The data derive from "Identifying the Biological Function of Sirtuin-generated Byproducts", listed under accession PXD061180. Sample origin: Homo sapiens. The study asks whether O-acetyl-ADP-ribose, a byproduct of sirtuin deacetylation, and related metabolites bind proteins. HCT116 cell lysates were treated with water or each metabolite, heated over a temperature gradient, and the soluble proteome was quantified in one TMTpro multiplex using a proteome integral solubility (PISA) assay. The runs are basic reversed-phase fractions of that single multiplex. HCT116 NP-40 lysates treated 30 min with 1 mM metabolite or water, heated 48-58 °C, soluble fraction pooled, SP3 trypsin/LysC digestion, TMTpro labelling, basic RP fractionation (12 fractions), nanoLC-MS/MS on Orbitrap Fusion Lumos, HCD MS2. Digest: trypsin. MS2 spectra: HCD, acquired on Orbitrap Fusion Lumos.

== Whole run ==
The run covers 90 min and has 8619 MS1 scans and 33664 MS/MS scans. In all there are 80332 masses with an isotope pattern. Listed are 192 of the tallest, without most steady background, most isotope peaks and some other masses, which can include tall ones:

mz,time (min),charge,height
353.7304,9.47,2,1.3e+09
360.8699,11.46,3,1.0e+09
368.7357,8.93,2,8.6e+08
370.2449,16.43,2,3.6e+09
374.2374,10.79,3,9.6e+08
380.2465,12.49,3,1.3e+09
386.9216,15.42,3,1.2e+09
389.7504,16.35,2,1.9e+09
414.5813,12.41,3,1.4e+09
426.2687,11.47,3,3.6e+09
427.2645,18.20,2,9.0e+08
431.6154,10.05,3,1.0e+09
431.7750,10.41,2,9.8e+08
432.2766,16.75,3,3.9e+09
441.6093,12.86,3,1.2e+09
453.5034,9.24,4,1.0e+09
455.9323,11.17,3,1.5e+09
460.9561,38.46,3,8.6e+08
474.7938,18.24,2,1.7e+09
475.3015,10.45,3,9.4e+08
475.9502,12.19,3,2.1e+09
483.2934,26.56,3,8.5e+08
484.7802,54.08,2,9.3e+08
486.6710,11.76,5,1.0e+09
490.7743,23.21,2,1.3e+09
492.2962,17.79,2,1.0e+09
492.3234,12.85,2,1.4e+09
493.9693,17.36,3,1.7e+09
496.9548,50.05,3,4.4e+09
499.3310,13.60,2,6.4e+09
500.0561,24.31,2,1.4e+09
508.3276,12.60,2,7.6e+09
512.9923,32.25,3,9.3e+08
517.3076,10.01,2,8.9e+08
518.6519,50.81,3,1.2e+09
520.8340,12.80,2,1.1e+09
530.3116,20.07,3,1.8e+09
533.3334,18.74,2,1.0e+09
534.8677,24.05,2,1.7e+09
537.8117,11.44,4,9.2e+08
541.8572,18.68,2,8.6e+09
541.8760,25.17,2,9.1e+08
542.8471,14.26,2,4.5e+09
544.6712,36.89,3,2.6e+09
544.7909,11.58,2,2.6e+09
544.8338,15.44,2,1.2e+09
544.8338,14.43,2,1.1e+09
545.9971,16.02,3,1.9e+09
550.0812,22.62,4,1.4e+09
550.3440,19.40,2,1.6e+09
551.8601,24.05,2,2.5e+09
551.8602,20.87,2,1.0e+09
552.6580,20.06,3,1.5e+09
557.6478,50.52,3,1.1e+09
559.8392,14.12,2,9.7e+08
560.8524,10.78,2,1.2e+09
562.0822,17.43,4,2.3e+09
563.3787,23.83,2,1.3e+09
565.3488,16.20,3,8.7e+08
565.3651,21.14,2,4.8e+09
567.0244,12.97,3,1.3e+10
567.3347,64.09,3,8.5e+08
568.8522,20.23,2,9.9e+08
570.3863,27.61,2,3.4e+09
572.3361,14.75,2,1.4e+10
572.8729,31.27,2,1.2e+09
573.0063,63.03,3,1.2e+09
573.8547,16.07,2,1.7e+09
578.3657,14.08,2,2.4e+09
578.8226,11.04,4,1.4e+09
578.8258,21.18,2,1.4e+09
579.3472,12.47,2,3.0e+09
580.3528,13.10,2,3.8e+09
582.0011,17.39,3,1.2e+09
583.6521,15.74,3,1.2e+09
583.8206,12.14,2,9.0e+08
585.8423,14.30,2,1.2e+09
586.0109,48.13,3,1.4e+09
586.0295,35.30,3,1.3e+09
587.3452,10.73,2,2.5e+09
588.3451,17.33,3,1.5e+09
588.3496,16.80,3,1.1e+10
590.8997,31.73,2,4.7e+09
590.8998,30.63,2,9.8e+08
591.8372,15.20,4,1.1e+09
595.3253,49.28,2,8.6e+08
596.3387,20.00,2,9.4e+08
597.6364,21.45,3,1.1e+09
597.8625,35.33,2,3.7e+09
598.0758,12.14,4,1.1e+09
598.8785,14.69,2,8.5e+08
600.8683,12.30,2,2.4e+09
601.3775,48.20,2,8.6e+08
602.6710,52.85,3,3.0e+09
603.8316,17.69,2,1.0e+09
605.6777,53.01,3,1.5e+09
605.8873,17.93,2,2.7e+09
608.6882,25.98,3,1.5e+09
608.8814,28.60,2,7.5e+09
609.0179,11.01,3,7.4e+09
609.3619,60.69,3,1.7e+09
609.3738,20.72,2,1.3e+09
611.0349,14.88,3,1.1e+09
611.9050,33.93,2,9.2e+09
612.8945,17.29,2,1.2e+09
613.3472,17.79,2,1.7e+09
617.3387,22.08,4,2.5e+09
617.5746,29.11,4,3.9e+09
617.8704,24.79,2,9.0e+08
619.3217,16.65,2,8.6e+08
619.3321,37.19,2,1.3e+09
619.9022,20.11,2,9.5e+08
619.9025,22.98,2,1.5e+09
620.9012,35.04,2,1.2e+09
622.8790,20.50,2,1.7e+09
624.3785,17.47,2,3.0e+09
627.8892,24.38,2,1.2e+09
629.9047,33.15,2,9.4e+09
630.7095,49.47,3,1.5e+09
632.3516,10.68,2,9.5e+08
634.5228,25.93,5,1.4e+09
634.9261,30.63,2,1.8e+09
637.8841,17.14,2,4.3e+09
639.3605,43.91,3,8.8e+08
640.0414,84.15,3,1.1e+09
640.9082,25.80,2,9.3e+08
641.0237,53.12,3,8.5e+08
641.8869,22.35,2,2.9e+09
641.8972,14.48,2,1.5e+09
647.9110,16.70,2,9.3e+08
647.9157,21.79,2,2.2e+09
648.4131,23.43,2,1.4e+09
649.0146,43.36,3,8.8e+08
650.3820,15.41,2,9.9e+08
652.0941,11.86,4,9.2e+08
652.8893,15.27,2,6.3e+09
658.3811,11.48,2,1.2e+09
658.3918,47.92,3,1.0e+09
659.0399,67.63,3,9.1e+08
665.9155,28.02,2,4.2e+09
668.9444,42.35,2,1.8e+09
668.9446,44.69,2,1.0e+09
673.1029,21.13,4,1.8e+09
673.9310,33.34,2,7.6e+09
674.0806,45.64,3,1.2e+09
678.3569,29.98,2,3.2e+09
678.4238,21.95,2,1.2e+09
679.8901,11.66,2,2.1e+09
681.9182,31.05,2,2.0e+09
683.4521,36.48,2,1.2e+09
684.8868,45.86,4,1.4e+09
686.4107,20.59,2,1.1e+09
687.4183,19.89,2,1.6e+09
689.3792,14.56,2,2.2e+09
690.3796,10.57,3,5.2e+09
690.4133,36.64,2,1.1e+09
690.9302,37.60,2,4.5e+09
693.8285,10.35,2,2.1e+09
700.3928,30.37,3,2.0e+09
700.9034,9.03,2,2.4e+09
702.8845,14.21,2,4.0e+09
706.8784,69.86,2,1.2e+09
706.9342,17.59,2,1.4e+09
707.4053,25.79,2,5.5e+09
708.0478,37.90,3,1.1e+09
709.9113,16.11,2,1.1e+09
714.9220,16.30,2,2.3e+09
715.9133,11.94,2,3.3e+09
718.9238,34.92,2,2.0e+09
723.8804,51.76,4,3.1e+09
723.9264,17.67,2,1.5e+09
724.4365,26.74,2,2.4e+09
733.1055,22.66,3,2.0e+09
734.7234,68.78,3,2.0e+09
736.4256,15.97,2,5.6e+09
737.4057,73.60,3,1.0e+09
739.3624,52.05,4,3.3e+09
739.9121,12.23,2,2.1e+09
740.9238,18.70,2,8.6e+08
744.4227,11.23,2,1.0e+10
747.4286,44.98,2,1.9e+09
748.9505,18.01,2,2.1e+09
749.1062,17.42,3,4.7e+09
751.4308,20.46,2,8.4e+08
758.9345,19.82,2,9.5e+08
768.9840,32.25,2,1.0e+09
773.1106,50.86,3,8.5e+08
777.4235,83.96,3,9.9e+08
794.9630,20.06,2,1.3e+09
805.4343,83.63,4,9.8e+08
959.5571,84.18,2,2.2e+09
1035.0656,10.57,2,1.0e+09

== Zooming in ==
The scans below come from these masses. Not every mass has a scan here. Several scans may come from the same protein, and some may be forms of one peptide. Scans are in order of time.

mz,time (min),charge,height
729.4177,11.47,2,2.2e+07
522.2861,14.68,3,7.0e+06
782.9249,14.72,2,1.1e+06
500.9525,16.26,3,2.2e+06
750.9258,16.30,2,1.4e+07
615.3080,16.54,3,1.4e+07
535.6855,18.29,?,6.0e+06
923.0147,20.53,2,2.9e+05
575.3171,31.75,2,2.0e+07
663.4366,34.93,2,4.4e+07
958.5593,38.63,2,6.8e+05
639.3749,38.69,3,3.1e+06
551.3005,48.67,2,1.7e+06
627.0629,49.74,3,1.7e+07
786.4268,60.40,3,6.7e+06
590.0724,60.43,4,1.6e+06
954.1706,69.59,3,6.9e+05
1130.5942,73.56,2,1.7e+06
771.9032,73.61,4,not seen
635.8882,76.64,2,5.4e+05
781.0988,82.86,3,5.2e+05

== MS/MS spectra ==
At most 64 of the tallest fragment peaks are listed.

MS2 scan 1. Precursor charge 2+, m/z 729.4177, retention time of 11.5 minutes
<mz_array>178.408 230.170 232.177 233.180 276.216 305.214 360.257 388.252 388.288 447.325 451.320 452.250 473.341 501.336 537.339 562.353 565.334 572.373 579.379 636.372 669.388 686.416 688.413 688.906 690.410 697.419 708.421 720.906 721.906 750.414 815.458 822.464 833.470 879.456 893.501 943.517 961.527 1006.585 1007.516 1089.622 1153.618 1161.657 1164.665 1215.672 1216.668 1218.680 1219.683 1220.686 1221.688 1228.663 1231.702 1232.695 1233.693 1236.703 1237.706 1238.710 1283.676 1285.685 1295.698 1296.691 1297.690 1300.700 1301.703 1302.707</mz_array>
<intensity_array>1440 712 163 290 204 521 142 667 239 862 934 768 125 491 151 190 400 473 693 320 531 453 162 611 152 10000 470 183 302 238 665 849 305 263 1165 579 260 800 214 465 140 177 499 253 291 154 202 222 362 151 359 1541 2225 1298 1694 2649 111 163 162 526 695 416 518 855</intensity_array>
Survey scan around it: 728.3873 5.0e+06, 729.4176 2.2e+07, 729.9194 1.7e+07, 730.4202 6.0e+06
Leading candidate: [+304.2071]-M[+15.9949]IANEQK[+304.2071]
Assignment confidence: secure, 99%
Could also be: none
Source protein: Ubiquitin carboxyl-terminal hydrolase 48 (USP48, Q86UV5)
Assignments: y1 at 451.320, y2 at 579.379, y3 at 708.421, y4 at 822.464, y5 at 893.501, y6 at 1006.585, b1 at 452.250, b2 at 565.334, b3 at 636.372, b4 at 750.414, b5 at 879.456, b6 at 1007.516, y2-NH3 at 562.353, y3-H2O at 690.410, b2-CH4SO at 501.336, b3-CH4SO at 572.373, b4-CH4SO at 686.416, b5-CH4SO at 815.458, b6-CH4SO at 943.517, a2 at 537.339, parent-CH4SO^2 at 697.419, parent-NH3^2 at 720.906, cleaved tag at 305.214

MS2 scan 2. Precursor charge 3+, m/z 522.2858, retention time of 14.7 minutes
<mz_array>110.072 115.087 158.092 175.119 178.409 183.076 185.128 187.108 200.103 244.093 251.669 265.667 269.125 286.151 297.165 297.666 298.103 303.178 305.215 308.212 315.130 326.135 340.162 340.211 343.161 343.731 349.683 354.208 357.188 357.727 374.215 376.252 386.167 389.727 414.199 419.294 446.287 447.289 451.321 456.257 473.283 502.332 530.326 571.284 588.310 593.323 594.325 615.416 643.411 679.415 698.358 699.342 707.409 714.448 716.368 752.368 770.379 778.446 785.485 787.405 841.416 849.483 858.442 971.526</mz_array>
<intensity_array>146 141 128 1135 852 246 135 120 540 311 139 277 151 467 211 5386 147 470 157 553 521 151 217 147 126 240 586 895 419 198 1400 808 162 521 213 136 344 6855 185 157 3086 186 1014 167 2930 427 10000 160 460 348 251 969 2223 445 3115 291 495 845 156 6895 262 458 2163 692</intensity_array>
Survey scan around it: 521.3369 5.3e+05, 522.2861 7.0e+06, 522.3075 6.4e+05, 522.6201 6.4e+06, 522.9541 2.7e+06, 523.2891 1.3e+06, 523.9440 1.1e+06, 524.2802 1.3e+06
Leading candidate: [+304.2071]-AAM[+15.9949]LAAQDVAQR
Assignment confidence: secure, 99%
Could also be: none
Source protein: Small ribosomal subunit protein uS11 (RPS14, P62263)
Assignments: y1 at 175.119, y2 at 303.178, y3 at 374.215, y4 at 473.283, y5 at 588.310, y6 at 716.368, y7 at 787.405, y8 at 858.442, y9 at 971.526, b1 at 376.252, b2 at 447.289, b3 at 594.325, b4 at 707.409, b5 at 778.446, b6 at 849.483, y1-NH3 at 158.092, y2-NH3 at 286.151, y3-NH3 at 357.188, y4-NH3 at 456.257, y5-NH3 at 571.284, y6-H2O at 698.358, y6-NH3 at 699.342, y6-H2O^2 at 349.683, y7-NH3 at 770.379, y8-NH3 at 841.416, b3-CH4SO at 530.326, b4-CH4SO at 643.411, b5-CH4SO at 714.448, b6-CH4SO at 785.485, a2 at 419.294, a4 at 679.415, internal LA at 185.128, internal AQ at 200.103, internal QD at 244.093, internal AQD at 315.130, internal QDV at 343.161, internal AAQD at 386.167, internal AQDV at 414.199, cleaved tag at 305.215

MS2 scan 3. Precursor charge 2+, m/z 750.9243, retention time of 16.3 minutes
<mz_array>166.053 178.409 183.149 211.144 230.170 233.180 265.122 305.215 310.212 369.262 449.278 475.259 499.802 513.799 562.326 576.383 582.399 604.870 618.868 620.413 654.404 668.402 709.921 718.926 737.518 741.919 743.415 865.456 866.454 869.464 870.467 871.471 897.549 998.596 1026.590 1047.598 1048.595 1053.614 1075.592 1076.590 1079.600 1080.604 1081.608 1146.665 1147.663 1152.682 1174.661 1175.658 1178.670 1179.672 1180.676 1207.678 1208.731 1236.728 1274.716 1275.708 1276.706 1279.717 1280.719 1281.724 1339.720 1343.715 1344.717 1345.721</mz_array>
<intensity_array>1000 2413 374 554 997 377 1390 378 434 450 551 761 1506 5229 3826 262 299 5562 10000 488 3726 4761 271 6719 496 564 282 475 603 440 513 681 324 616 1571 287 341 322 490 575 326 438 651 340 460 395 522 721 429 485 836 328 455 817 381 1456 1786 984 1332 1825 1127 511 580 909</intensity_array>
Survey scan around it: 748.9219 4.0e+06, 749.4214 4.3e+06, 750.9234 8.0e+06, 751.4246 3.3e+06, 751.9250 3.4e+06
Leading candidate: [+304.2071]-K[+304.2071]C[+57.0215]EPIVM[+15.9949]
Assignment confidence: secure, 99%
Could also be: none
Source protein: Coronin-1B (CORO1B, Q9BR76)
Assignments: y1 at 166.053, y2 at 265.122, y4 at 475.259, b1 at 737.518, b2 at 897.549, b3 at 1026.590, b4^2 at 562.326, b5 at 1236.728, b5^2 at 618.868, b6^2 at 668.402, a3 at 998.596, a5 at 1208.731, parent-CH4SO^2 at 718.926, parent-H2O^2 at 741.919, internal PIV at 310.212, cleaved tag at 305.215

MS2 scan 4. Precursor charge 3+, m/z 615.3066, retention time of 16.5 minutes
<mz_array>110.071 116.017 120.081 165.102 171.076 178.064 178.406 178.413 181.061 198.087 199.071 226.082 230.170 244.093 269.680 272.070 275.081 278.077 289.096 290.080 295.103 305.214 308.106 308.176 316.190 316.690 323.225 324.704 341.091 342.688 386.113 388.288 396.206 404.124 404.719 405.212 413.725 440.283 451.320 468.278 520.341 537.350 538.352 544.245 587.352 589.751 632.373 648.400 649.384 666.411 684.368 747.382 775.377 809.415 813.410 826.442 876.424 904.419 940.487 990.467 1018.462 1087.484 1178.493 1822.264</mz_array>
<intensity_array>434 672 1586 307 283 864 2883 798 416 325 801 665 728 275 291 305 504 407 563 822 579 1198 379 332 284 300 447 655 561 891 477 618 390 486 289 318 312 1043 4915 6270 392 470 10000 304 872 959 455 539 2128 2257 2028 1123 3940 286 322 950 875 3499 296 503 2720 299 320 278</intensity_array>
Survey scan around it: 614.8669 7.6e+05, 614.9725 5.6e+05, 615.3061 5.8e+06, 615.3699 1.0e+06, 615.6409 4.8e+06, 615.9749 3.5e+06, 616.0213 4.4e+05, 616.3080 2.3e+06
Leading candidate: [+304.2071]-YFC[+57.0215]ENC[+57.0215]QSK[+304.2071]
Assignment confidence: secure, 99%
Could also be: none
Source protein: Ubiquitin carboxyl-terminal hydrolase 48 (USP48, Q86UV5)
Assignments: y1 at 451.320, y2 at 538.352, y2^2 at 269.680, y3 at 666.411, y4 at 826.442, y4^2 at 413.725, y5 at 940.487, b1 at 468.278, b3 at 775.377, b4 at 904.419, b5 at 1018.462, b6 at 1178.493, y2-H2O at 520.341, y3-H2O at 648.400, y3-NH3 at 649.384, y3-H2O^2 at 324.704, y4-NH3 at 809.415, y4-H2O^2 at 404.719, y4-NH3^2 at 405.212, a1 at 440.283, a2 at 587.352, a3 at 747.382, a4 at 876.424, a5 at 990.467, internal EN-H2O at 226.082, internal EN at 244.093, internal C[+57.0215]E-H2O at 272.070, internal NC[+57.0215] at 275.081, internal C[+57.0215]Q at 289.096, internal C[+57.0215]E at 290.080, internal FC[+57.0215] at 308.106, internal C[+57.0215]EN-H2O at 386.113, internal C[+57.0215]EN at 404.124, imm. F at 120.081, cleaved tag at 305.214

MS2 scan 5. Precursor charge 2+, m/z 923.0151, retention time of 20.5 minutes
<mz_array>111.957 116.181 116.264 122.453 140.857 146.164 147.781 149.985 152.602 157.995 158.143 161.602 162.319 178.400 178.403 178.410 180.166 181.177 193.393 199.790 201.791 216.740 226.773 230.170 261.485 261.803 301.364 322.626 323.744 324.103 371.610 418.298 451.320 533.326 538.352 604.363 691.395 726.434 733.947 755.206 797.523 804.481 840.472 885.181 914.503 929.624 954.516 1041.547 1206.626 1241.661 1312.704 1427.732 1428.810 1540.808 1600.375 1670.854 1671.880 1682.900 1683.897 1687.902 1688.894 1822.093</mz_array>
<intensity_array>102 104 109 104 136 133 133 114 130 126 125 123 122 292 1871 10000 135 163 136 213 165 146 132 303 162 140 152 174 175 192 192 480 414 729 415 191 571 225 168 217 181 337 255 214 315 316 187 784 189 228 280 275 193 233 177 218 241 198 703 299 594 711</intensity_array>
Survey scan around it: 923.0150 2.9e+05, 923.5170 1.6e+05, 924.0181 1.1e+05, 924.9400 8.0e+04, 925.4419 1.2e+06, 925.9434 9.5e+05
Leading candidate: [+304.2071]-LDASISNNSTSK[+304.2071]
Assignment confidence: secure, 99%
Could also be: none
Source protein: Ski-like protein (SKIL, P12757)
Assignments: y1 at 451.320, y2 at 538.352, y4 at 726.434, y5 at 840.472, y6 at 954.516, y7 at 1041.547, y9 at 1241.661, y10 at 1312.704, y11 at 1427.732, b1 at 418.298, b2 at 533.326, b3 at 604.363, b4 at 691.395, b5 at 804.481, b9 at 1206.626, parent-NH3^2 at 914.503

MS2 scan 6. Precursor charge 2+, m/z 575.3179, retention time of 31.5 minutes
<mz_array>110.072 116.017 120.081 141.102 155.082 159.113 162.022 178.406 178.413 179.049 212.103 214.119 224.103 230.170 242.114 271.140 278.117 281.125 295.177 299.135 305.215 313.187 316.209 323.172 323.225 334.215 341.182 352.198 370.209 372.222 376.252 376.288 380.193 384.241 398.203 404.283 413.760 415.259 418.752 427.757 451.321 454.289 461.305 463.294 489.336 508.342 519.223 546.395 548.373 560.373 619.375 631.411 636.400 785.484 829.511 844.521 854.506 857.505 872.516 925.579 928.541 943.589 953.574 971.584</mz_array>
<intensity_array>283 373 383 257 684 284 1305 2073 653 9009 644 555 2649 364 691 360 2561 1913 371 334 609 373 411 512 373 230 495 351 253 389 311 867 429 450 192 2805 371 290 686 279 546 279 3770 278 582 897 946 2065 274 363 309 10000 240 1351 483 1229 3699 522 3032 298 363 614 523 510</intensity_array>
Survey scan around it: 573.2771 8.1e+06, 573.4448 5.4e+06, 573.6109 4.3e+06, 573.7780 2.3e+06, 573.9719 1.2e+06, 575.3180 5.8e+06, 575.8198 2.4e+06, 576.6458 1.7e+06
Leading candidate: [+304.2071]-VGIGPGSVC[+57.0215]
Assignment confidence: secure, 99%
Could also be: none
Source protein: GMP reductase 2 (GMPR2, Q9P2T1)
Assignments: y1 at 179.049, y2 at 278.117, y5 at 519.223, b1 at 404.283, b2 at 461.305, b4 at 631.411, b6 at 785.484, b7 at 872.516, b8 at 971.584, b7-H2O at 854.506, b8-H2O at 953.574, a1 at 376.288, a3 at 546.395, a7 at 844.521, a8 at 943.589, internal GP at 155.082, internal GPG at 212.103, internal PGS-H2O at 224.103, internal PGS at 242.114, internal GPGS at 299.135, internal PGSV at 341.182, cleaved tag at 305.215

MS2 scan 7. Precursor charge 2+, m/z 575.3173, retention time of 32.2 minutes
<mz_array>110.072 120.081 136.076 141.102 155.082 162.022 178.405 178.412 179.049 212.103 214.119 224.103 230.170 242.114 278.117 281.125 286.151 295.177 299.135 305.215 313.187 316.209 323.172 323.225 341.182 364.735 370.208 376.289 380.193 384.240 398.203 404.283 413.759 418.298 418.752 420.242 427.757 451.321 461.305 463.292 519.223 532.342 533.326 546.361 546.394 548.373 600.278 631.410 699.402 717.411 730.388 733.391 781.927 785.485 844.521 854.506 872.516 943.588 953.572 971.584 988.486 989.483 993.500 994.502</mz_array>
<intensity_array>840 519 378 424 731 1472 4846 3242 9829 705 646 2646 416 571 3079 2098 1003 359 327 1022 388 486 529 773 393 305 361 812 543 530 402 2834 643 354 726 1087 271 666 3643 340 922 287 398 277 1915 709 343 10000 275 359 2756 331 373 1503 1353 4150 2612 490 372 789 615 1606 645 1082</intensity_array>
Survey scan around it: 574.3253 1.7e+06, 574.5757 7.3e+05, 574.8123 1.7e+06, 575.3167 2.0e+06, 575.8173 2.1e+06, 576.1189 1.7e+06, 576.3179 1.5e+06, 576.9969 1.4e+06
The same precursor as scan 6. Shared peaks include scan 6's b2, b4, b6, b7, b8, y1, y2 and y5.
Leading candidate: [+304.2071]-VGIGPGSVC[+57.0215]
Assignment confidence: secure, 99%
Could also be: none
Source protein: GMP reductase 2 (GMPR2, Q9P2T1)
Assignments: y1 at 179.049, y2 at 278.117, y5 at 519.223, b1 at 404.283, b2 at 461.305, b4 at 631.410, b6 at 785.485, b7 at 872.516, b8 at 971.584, b7-H2O at 854.506, b8-H2O at 953.572, a1 at 376.289, a3 at 546.394, a7 at 844.521, a8 at 943.588, internal GP at 155.082, internal GPG at 212.103, internal PGS-H2O at 224.103, internal PGS at 242.114, internal GPGS at 299.135, internal PGSV at 341.182, cleaved tag at 305.215

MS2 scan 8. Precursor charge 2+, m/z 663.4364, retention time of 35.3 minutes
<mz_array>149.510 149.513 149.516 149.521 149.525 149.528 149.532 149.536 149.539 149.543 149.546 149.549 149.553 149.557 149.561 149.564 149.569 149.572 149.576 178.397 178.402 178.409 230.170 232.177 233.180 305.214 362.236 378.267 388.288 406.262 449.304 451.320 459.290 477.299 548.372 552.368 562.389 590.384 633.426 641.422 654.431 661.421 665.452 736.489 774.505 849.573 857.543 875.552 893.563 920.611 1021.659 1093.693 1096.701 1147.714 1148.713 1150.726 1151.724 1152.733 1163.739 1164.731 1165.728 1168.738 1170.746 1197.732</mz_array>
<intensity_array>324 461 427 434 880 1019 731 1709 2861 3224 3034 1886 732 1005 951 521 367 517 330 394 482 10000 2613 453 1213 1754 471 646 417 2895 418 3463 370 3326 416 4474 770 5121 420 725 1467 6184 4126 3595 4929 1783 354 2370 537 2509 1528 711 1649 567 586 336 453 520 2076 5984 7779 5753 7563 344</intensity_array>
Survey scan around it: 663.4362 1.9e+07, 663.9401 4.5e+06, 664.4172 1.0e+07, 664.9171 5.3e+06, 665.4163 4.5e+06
Leading candidate: [+304.2071]-TALALTK[+304.2071]
Assignment confidence: secure, 99%
Could also be: none
Source protein: Adenylosuccinate synthetase isozyme 2 (ADSS2, P30520) (or a close relative)
Assignments: y1 at 451.320, y2 at 552.368, y3 at 665.452, y4 at 736.489, y5 at 849.573, y6 at 920.611, b1 at 406.262, b2 at 477.299, b3 at 590.384, b4 at 661.421, b5 at 774.505, b6 at 875.552, b2-H2O at 459.290, b6-H2O at 857.543, a1 at 378.267, a2 at 449.304, a3 at 562.389, a4 at 633.426, parent-H2O^2 at 654.431, cleaved tag at 305.214

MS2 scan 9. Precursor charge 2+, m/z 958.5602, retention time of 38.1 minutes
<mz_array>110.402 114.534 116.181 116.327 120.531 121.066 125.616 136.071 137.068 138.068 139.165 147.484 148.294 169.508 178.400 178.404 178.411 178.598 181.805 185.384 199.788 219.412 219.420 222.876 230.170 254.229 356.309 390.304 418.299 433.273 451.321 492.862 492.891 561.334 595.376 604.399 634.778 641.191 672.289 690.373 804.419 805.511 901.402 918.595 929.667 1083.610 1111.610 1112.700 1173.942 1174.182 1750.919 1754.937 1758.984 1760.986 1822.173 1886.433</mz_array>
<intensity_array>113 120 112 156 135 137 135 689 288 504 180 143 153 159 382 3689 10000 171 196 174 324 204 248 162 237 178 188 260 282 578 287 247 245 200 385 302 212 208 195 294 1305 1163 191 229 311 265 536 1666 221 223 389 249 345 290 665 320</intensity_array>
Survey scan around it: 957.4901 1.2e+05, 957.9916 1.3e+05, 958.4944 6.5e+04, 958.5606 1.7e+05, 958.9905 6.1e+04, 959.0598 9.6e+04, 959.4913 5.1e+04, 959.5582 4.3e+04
Leading candidate: [+304.2071]-QQENPPLPLGSK[+304.2071]
Assignment confidence: secure, 99%
Could also be: none
Source protein: Kunitz-type protease inhibitor 2 (SPINT2, O43291)
Assignments: y1 at 451.321, y3 at 595.376, y5 at 805.511, y6 at 918.595, y8 at 1112.700, b1 at 433.273, b2 at 561.334, b3 at 690.373, b4 at 804.419, b7 at 1111.610, a7 at 1083.610

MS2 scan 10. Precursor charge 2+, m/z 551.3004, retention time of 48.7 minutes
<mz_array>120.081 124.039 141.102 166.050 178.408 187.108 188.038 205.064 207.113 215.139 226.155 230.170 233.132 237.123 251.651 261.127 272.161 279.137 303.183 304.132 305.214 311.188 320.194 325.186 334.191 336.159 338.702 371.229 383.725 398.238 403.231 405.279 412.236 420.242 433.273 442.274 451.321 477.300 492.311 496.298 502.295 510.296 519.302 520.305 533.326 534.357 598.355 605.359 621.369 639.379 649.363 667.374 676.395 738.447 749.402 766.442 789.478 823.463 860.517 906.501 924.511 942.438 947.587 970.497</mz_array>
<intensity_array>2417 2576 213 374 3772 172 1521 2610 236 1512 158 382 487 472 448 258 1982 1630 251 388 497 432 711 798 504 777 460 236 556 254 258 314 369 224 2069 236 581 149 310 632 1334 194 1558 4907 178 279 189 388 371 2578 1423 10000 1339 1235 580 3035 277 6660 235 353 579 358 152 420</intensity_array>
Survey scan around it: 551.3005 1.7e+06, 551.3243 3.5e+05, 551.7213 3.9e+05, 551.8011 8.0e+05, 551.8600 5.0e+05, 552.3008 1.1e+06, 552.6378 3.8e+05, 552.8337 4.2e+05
Leading candidate: [+304.2071]-QSFVGM[+15.9949]L
Assignment confidence: secure, 99%
Could also be: none
Source protein: 5'-AMP-activated protein kinase subunit gamma-1 (PRKAG1, P54619) (or a close relative)
Assignments: y2 at 279.137, y3 at 336.159, b1 at 433.273, b2 at 520.305, b3 at 667.374, b4 at 766.442, b5 at 823.463, b6 at 970.497, y2-CH4SO at 215.139, y2-H2O at 261.127, y3-CH4SO at 272.161, y4-CH4SO at 371.229, b2-H2O at 502.295, b3-H2O at 649.363, b6-CH4SO at 906.501, a1 at 405.279, a2 at 492.311, a3 at 639.379, a4 at 738.447, parent-CH4SO^2 at 519.302, internal GM[+15.9949] at 205.064, internal VGM[+15.9949] at 304.132, imm. F at 120.081, cleaved tag at 305.214

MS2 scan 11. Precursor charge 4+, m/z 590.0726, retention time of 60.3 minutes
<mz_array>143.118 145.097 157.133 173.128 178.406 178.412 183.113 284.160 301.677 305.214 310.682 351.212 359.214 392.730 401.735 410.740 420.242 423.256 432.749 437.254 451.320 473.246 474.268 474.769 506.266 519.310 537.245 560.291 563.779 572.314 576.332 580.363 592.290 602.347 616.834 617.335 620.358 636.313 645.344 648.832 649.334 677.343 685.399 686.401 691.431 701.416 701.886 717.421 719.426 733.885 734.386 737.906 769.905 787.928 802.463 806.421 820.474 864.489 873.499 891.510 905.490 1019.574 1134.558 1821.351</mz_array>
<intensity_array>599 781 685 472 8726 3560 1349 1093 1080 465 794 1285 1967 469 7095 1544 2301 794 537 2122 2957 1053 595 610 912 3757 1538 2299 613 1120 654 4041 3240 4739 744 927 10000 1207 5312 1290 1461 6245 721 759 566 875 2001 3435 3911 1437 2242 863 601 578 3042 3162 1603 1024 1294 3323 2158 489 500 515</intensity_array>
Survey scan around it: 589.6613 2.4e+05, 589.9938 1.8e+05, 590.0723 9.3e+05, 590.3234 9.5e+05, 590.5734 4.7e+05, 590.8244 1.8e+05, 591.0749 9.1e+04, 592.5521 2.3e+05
Leading candidate: [+304.2071]-DVTVTAIGIGDM[+15.9949]FHEK[+304.2071]
Assignment confidence: secure, 99%
Could also be: none
Source protein: Collagen alpha-2(VI) chain (COL6A2, P12110)
Assignments: y1 at 451.320, y2 at 580.363, y3 at 717.421, y3^2 at 359.214, y4 at 864.489, y4^2 at 432.749, y5^2 at 506.266, y6^2 at 563.779, y7^2 at 592.290, y8^2 at 648.832, y9^2 at 677.343, y10^2 at 733.885, b1 at 420.242, b2 at 519.310, b3 at 620.358, b4 at 719.426, b5 at 820.474, b6 at 891.510, y5-CH4SO^2 at 474.268, y7-CH4SO^2 at 560.291, y8-CH4SO^2 at 616.834, y9-CH4SO^2 at 645.344, y10-CH4SO^2 at 701.886, b3-H2O at 602.347, b4-H2O at 701.416, b5-H2O at 802.463, b6-H2O at 873.499, a4 at 691.431, cleaved tag at 305.214, y5-CH4SO^2 13C at 474.769, y8-CH4SO^2 13C at 617.335, y8^2 13C at 649.334, y10^2 13C at 734.386
Likely also present: [+304.2071]-SDIGEVILVGGM[+15.9949]TR (3+, m/z 589.66): y5 at 537.245, y6 at 636.313, b5 at 806.421, b6 at 905.490

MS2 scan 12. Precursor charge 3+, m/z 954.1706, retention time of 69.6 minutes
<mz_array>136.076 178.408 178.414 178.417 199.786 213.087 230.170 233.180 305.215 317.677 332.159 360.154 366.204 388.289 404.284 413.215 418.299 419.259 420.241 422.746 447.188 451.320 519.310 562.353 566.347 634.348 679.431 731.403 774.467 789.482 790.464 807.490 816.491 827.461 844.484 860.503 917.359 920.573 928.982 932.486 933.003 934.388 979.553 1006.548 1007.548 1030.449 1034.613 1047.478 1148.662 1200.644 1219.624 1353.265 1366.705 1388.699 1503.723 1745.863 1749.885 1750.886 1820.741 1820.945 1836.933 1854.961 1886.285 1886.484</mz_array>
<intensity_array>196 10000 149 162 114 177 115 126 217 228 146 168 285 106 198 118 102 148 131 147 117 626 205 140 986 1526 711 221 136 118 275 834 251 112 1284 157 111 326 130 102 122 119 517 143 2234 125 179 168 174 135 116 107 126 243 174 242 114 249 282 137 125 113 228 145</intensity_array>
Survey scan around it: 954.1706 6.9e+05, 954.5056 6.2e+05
Leading candidate: [+304.2071]-NTNPLYPDFSTSANNIQIDK[+304.2071]
Assignment confidence: secure, 99%
Could also be: none
Source protein: N-acetylgalactosamine kinase (GALK2, Q01415)
Assignments: y1 at 451.320, y2 at 566.347, y3 at 679.431, y4 at 807.490, y5 at 920.573, y6 at 1034.613, y7 at 1148.662, b1 at 419.259, b3 at 634.348, b4 at 731.403, b5 at 844.484, b6 at 1007.548, b8 at 1219.624, b9 at 1366.705, y4-H2O at 789.482, y4-NH3 at 790.464, y14-NH3 at 1836.933, b5-NH3 at 827.461, a5 at 816.491, a6 at 979.553, internal PDF at 360.154, internal ANNI at 413.215, internal PDFS at 447.188, imm. Y at 136.076, cleaved tag at 305.215

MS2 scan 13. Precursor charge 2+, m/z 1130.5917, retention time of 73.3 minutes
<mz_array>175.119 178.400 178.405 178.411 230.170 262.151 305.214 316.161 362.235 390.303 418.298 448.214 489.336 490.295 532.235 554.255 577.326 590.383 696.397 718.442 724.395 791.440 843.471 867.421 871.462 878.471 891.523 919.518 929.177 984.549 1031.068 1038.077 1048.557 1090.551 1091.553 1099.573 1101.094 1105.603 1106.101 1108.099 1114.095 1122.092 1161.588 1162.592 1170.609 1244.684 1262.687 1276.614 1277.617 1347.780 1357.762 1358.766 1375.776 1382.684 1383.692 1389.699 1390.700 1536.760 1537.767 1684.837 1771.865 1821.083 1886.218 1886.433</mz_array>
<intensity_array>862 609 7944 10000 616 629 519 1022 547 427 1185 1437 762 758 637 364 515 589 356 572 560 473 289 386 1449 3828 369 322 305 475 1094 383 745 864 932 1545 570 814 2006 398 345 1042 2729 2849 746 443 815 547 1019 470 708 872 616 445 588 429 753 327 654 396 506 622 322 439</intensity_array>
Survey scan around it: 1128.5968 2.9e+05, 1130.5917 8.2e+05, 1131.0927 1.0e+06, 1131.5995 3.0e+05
Leading candidate: [+304.2071]-GQSFFIDAPDSPATLAYR
Assignment confidence: probable, 90%
Could also be: none
Source protein: Cytosolic Fe-S cluster assembly factor NUBP1 (NUBP1, P53384)
Assignments: y1 at 175.119, y7 at 791.440, y8 at 878.471, y10 at 1090.551, y11 at 1161.588, y12 at 1276.614, y13 at 1389.699, y14 at 1536.760, b1 at 362.235, b2 at 490.295, b3 at 577.326, b4 at 724.395, b5 at 871.462, b6 at 984.549, b7 at 1099.573, b8 at 1170.609, b10 at 1382.684, a4 at 696.397, a5 at 843.471, cleaved tag at 305.214, y10 13C at 1091.553, y11 13C at 1162.592, b10 13C at 1383.692

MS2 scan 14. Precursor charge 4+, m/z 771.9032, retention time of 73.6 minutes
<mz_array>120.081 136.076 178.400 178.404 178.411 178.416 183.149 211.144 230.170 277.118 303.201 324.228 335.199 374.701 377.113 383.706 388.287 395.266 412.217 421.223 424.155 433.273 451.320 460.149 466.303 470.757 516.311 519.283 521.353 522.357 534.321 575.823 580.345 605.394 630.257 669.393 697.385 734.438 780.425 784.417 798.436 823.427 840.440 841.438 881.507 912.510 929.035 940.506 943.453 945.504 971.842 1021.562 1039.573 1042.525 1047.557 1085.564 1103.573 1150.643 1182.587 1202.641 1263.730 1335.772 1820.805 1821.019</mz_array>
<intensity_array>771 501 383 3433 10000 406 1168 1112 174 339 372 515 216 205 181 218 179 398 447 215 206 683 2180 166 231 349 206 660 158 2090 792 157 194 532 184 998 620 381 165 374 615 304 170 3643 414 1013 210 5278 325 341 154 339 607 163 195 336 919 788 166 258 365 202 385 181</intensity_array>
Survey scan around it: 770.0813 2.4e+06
Leading candidate: [+304.2071]-QTYSGVPIIAANM[+15.9949]DTVGTFEM[+15.9949]AK[+304.2071]
Assignment confidence: secure, 99%
Could also be: none
Source protein: GMP reductase 2 (GMPR2, Q9P2T1)
Assignments: y1 at 451.320, y2 at 522.357, y3 at 669.393, y3^2 at 335.199, y4 at 798.436, y5 at 945.504, y7 at 1103.573, y8 at 1202.641, b1 at 433.273, b2 at 534.321, b3 at 697.385, b4 at 784.417, b5 at 841.438, b6 at 940.506, b8 at 1150.643, b9 at 1263.730, y3-CH4SO at 605.394, y3-CH4SO^2 at 303.201, y4-CH4SO at 734.438, y4-H2O at 780.425, y5-CH4SO at 881.507, y7-CH4SO at 1039.573, y7-H2O at 1085.564, b2-H2O at 516.311, b5-H2O at 823.427, a6 at 912.510, internal PI-CO at 183.149, internal PI at 211.144, internal FE at 277.118, internal PII at 324.228, internal NM[+15.9949]D at 377.113, internal PIIA at 395.266, internal FEM[+15.9949] at 424.155, internal PIIAA at 466.303, internal PIIAAN at 580.345, imm. F at 120.081, imm. Y at 136.076

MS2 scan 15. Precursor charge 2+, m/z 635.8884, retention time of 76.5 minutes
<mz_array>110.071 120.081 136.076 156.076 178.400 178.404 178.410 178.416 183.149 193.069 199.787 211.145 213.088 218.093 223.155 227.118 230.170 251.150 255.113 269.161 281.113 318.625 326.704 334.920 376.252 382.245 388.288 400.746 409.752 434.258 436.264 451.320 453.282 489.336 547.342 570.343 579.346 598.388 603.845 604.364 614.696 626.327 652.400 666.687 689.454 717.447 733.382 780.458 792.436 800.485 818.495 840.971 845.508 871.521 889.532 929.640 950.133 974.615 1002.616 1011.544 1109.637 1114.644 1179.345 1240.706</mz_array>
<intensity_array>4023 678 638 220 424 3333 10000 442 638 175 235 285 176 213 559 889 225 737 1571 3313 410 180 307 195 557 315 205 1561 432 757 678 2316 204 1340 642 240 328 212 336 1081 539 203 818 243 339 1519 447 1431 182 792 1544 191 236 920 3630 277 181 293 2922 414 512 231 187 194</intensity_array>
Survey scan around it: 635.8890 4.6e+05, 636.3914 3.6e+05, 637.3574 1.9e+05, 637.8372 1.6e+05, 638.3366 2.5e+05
Leading candidate: [+304.2071]-ELGITALHI
Assignment confidence: secure, 99%
Could also be: none
Source protein: Small ribosomal subunit protein uS11 (RPS14, P62263)
Assignments: y2 at 269.161, y3 at 382.245, y4 at 453.282, b1 at 434.258, b2 at 547.342, b3 at 604.364, b4 at 717.447, b5 at 818.495, b6 at 889.532, b7 at 1002.616, b8^2 at 570.343, y2-H2O at 251.150, b5-H2O at 800.485, b6-H2O at 871.521, a4 at 689.454, a7 at 974.615, imm. H at 110.071

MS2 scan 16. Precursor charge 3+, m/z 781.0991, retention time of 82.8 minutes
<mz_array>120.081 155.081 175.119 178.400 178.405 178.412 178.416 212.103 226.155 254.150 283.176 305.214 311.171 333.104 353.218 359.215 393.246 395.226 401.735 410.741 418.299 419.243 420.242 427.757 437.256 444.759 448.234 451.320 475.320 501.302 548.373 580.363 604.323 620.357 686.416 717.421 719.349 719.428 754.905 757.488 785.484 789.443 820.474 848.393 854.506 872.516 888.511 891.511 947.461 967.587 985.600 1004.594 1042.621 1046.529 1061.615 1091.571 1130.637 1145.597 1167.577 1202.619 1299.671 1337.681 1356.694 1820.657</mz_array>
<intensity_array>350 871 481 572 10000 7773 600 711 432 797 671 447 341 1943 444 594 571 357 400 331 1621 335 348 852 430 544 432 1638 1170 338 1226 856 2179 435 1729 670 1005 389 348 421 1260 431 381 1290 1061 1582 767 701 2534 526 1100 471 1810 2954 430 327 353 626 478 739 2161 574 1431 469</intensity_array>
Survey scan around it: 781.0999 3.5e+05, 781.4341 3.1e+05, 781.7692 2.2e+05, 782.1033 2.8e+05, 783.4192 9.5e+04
Against scan 11, this peptide measures about 15.99 Da lighter. Recurring here: that scan's b3, b4, b5, b6, y1, y2, y3 and y3^2.
Leading candidate: [+304.2071]-DVTVTAIGIGDMFHEK[+304.2071]
Assignment confidence: probable, 90%
Could also be: none
Source protein: Collagen alpha-2(VI) chain (COL6A2, P12110)
Assignments: y1 at 451.320, y2 at 580.363, y3 at 717.421, y3^2 at 359.215, y7 at 1167.577, y9 at 1337.681, b1 at 420.242, b3 at 620.357, b4 at 719.428, b5 at 820.474, b6 at 891.511, b7 at 1004.594, b8 at 1061.615, b2-H2O at 501.302, imm. F at 120.081, cleaved tag at 305.214

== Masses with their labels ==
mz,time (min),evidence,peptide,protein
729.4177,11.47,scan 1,[+304.2071]-M[+15.9949]IANEQK[+304.2071],USP48
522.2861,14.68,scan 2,[+304.2071]-AAM[+15.9949]LAAQDVAQR,RPS14
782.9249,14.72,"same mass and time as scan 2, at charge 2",[+304.2071]-AAM[+15.9949]LAAQDVAQR,RPS14
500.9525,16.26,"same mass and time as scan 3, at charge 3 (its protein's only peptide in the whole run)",[+304.2071]-K[+304.2071]C[+57.0215]EPIVM[+15.9949],CORO1B (rests on one peptide)
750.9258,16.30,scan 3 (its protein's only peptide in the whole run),[+304.2071]-K[+304.2071]C[+57.0215]EPIVM[+15.9949],CORO1B (rests on one peptide)
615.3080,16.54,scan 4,[+304.2071]-YFC[+57.0215]ENC[+57.0215]QSK[+304.2071],USP48
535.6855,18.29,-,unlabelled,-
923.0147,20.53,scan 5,[+304.2071]-LDASISNNSTSK[+304.2071],SKIL
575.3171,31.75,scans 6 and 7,[+304.2071]-VGIGPGSVC[+57.0215],GMPR2
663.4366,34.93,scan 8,[+304.2071]-TALALTK[+304.2071],ADSS2 (or a close relative)
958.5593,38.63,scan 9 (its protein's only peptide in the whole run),[+304.2071]-QQENPPLPLGSK[+304.2071],SPINT2 (rests on one peptide)
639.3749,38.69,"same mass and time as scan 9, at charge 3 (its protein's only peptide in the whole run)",[+304.2071]-QQENPPLPLGSK[+304.2071],SPINT2 (rests on one peptide)
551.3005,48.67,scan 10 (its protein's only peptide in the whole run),[+304.2071]-QSFVGM[+15.9949]L,PRKAG1 (or a close relative) (rests on one peptide)
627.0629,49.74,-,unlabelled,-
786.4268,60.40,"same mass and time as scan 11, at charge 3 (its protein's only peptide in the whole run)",[+304.2071]-DVTVTAIGIGDM[+15.9949]FHEK[+304.2071],COL6A2 (rests on one peptide)
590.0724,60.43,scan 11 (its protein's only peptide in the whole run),[+304.2071]-DVTVTAIGIGDM[+15.9949]FHEK[+304.2071],COL6A2 (rests on one peptide)
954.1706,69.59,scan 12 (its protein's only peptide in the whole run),[+304.2071]-NTNPLYPDFSTSANNIQIDK[+304.2071],GALK2 (rests on one peptide)
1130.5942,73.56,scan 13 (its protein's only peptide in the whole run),[+304.2071]-GQSFFIDAPDSPATLAYR,NUBP1 (rests on one peptide)
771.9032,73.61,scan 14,[+304.2071]-QTYSGVPIIAANM[+15.9949]DTVGTFEM[+15.9949]AK[+304.2071],GMPR2
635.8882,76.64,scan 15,[+304.2071]-ELGITALHI,RPS14
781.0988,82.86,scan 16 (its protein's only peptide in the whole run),[+304.2071]-DVTVTAIGIGDMFHEK[+304.2071],COL6A2 (rests on one peptide)

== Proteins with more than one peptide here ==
- Scans 1 and 4: 2 peptides of Ubiquitin carboxyl-terminal hydrolase 48 (USP48, Q86UV5). These scans cover residues 268-276 and 711-717 of its 1035 residues.
- Scans 2 and 15: 2 peptides of Small ribosomal subunit protein uS11 (RPS14, P62263). These scans cover residues 73-84 and 87-95 of its 151 residues.
- Scans 6, 7 and 14: 2 peptides of GMP reductase 2 (GMPR2, Q9P2T1). These scans cover residues 43-65 and 178-186 of its 348 residues.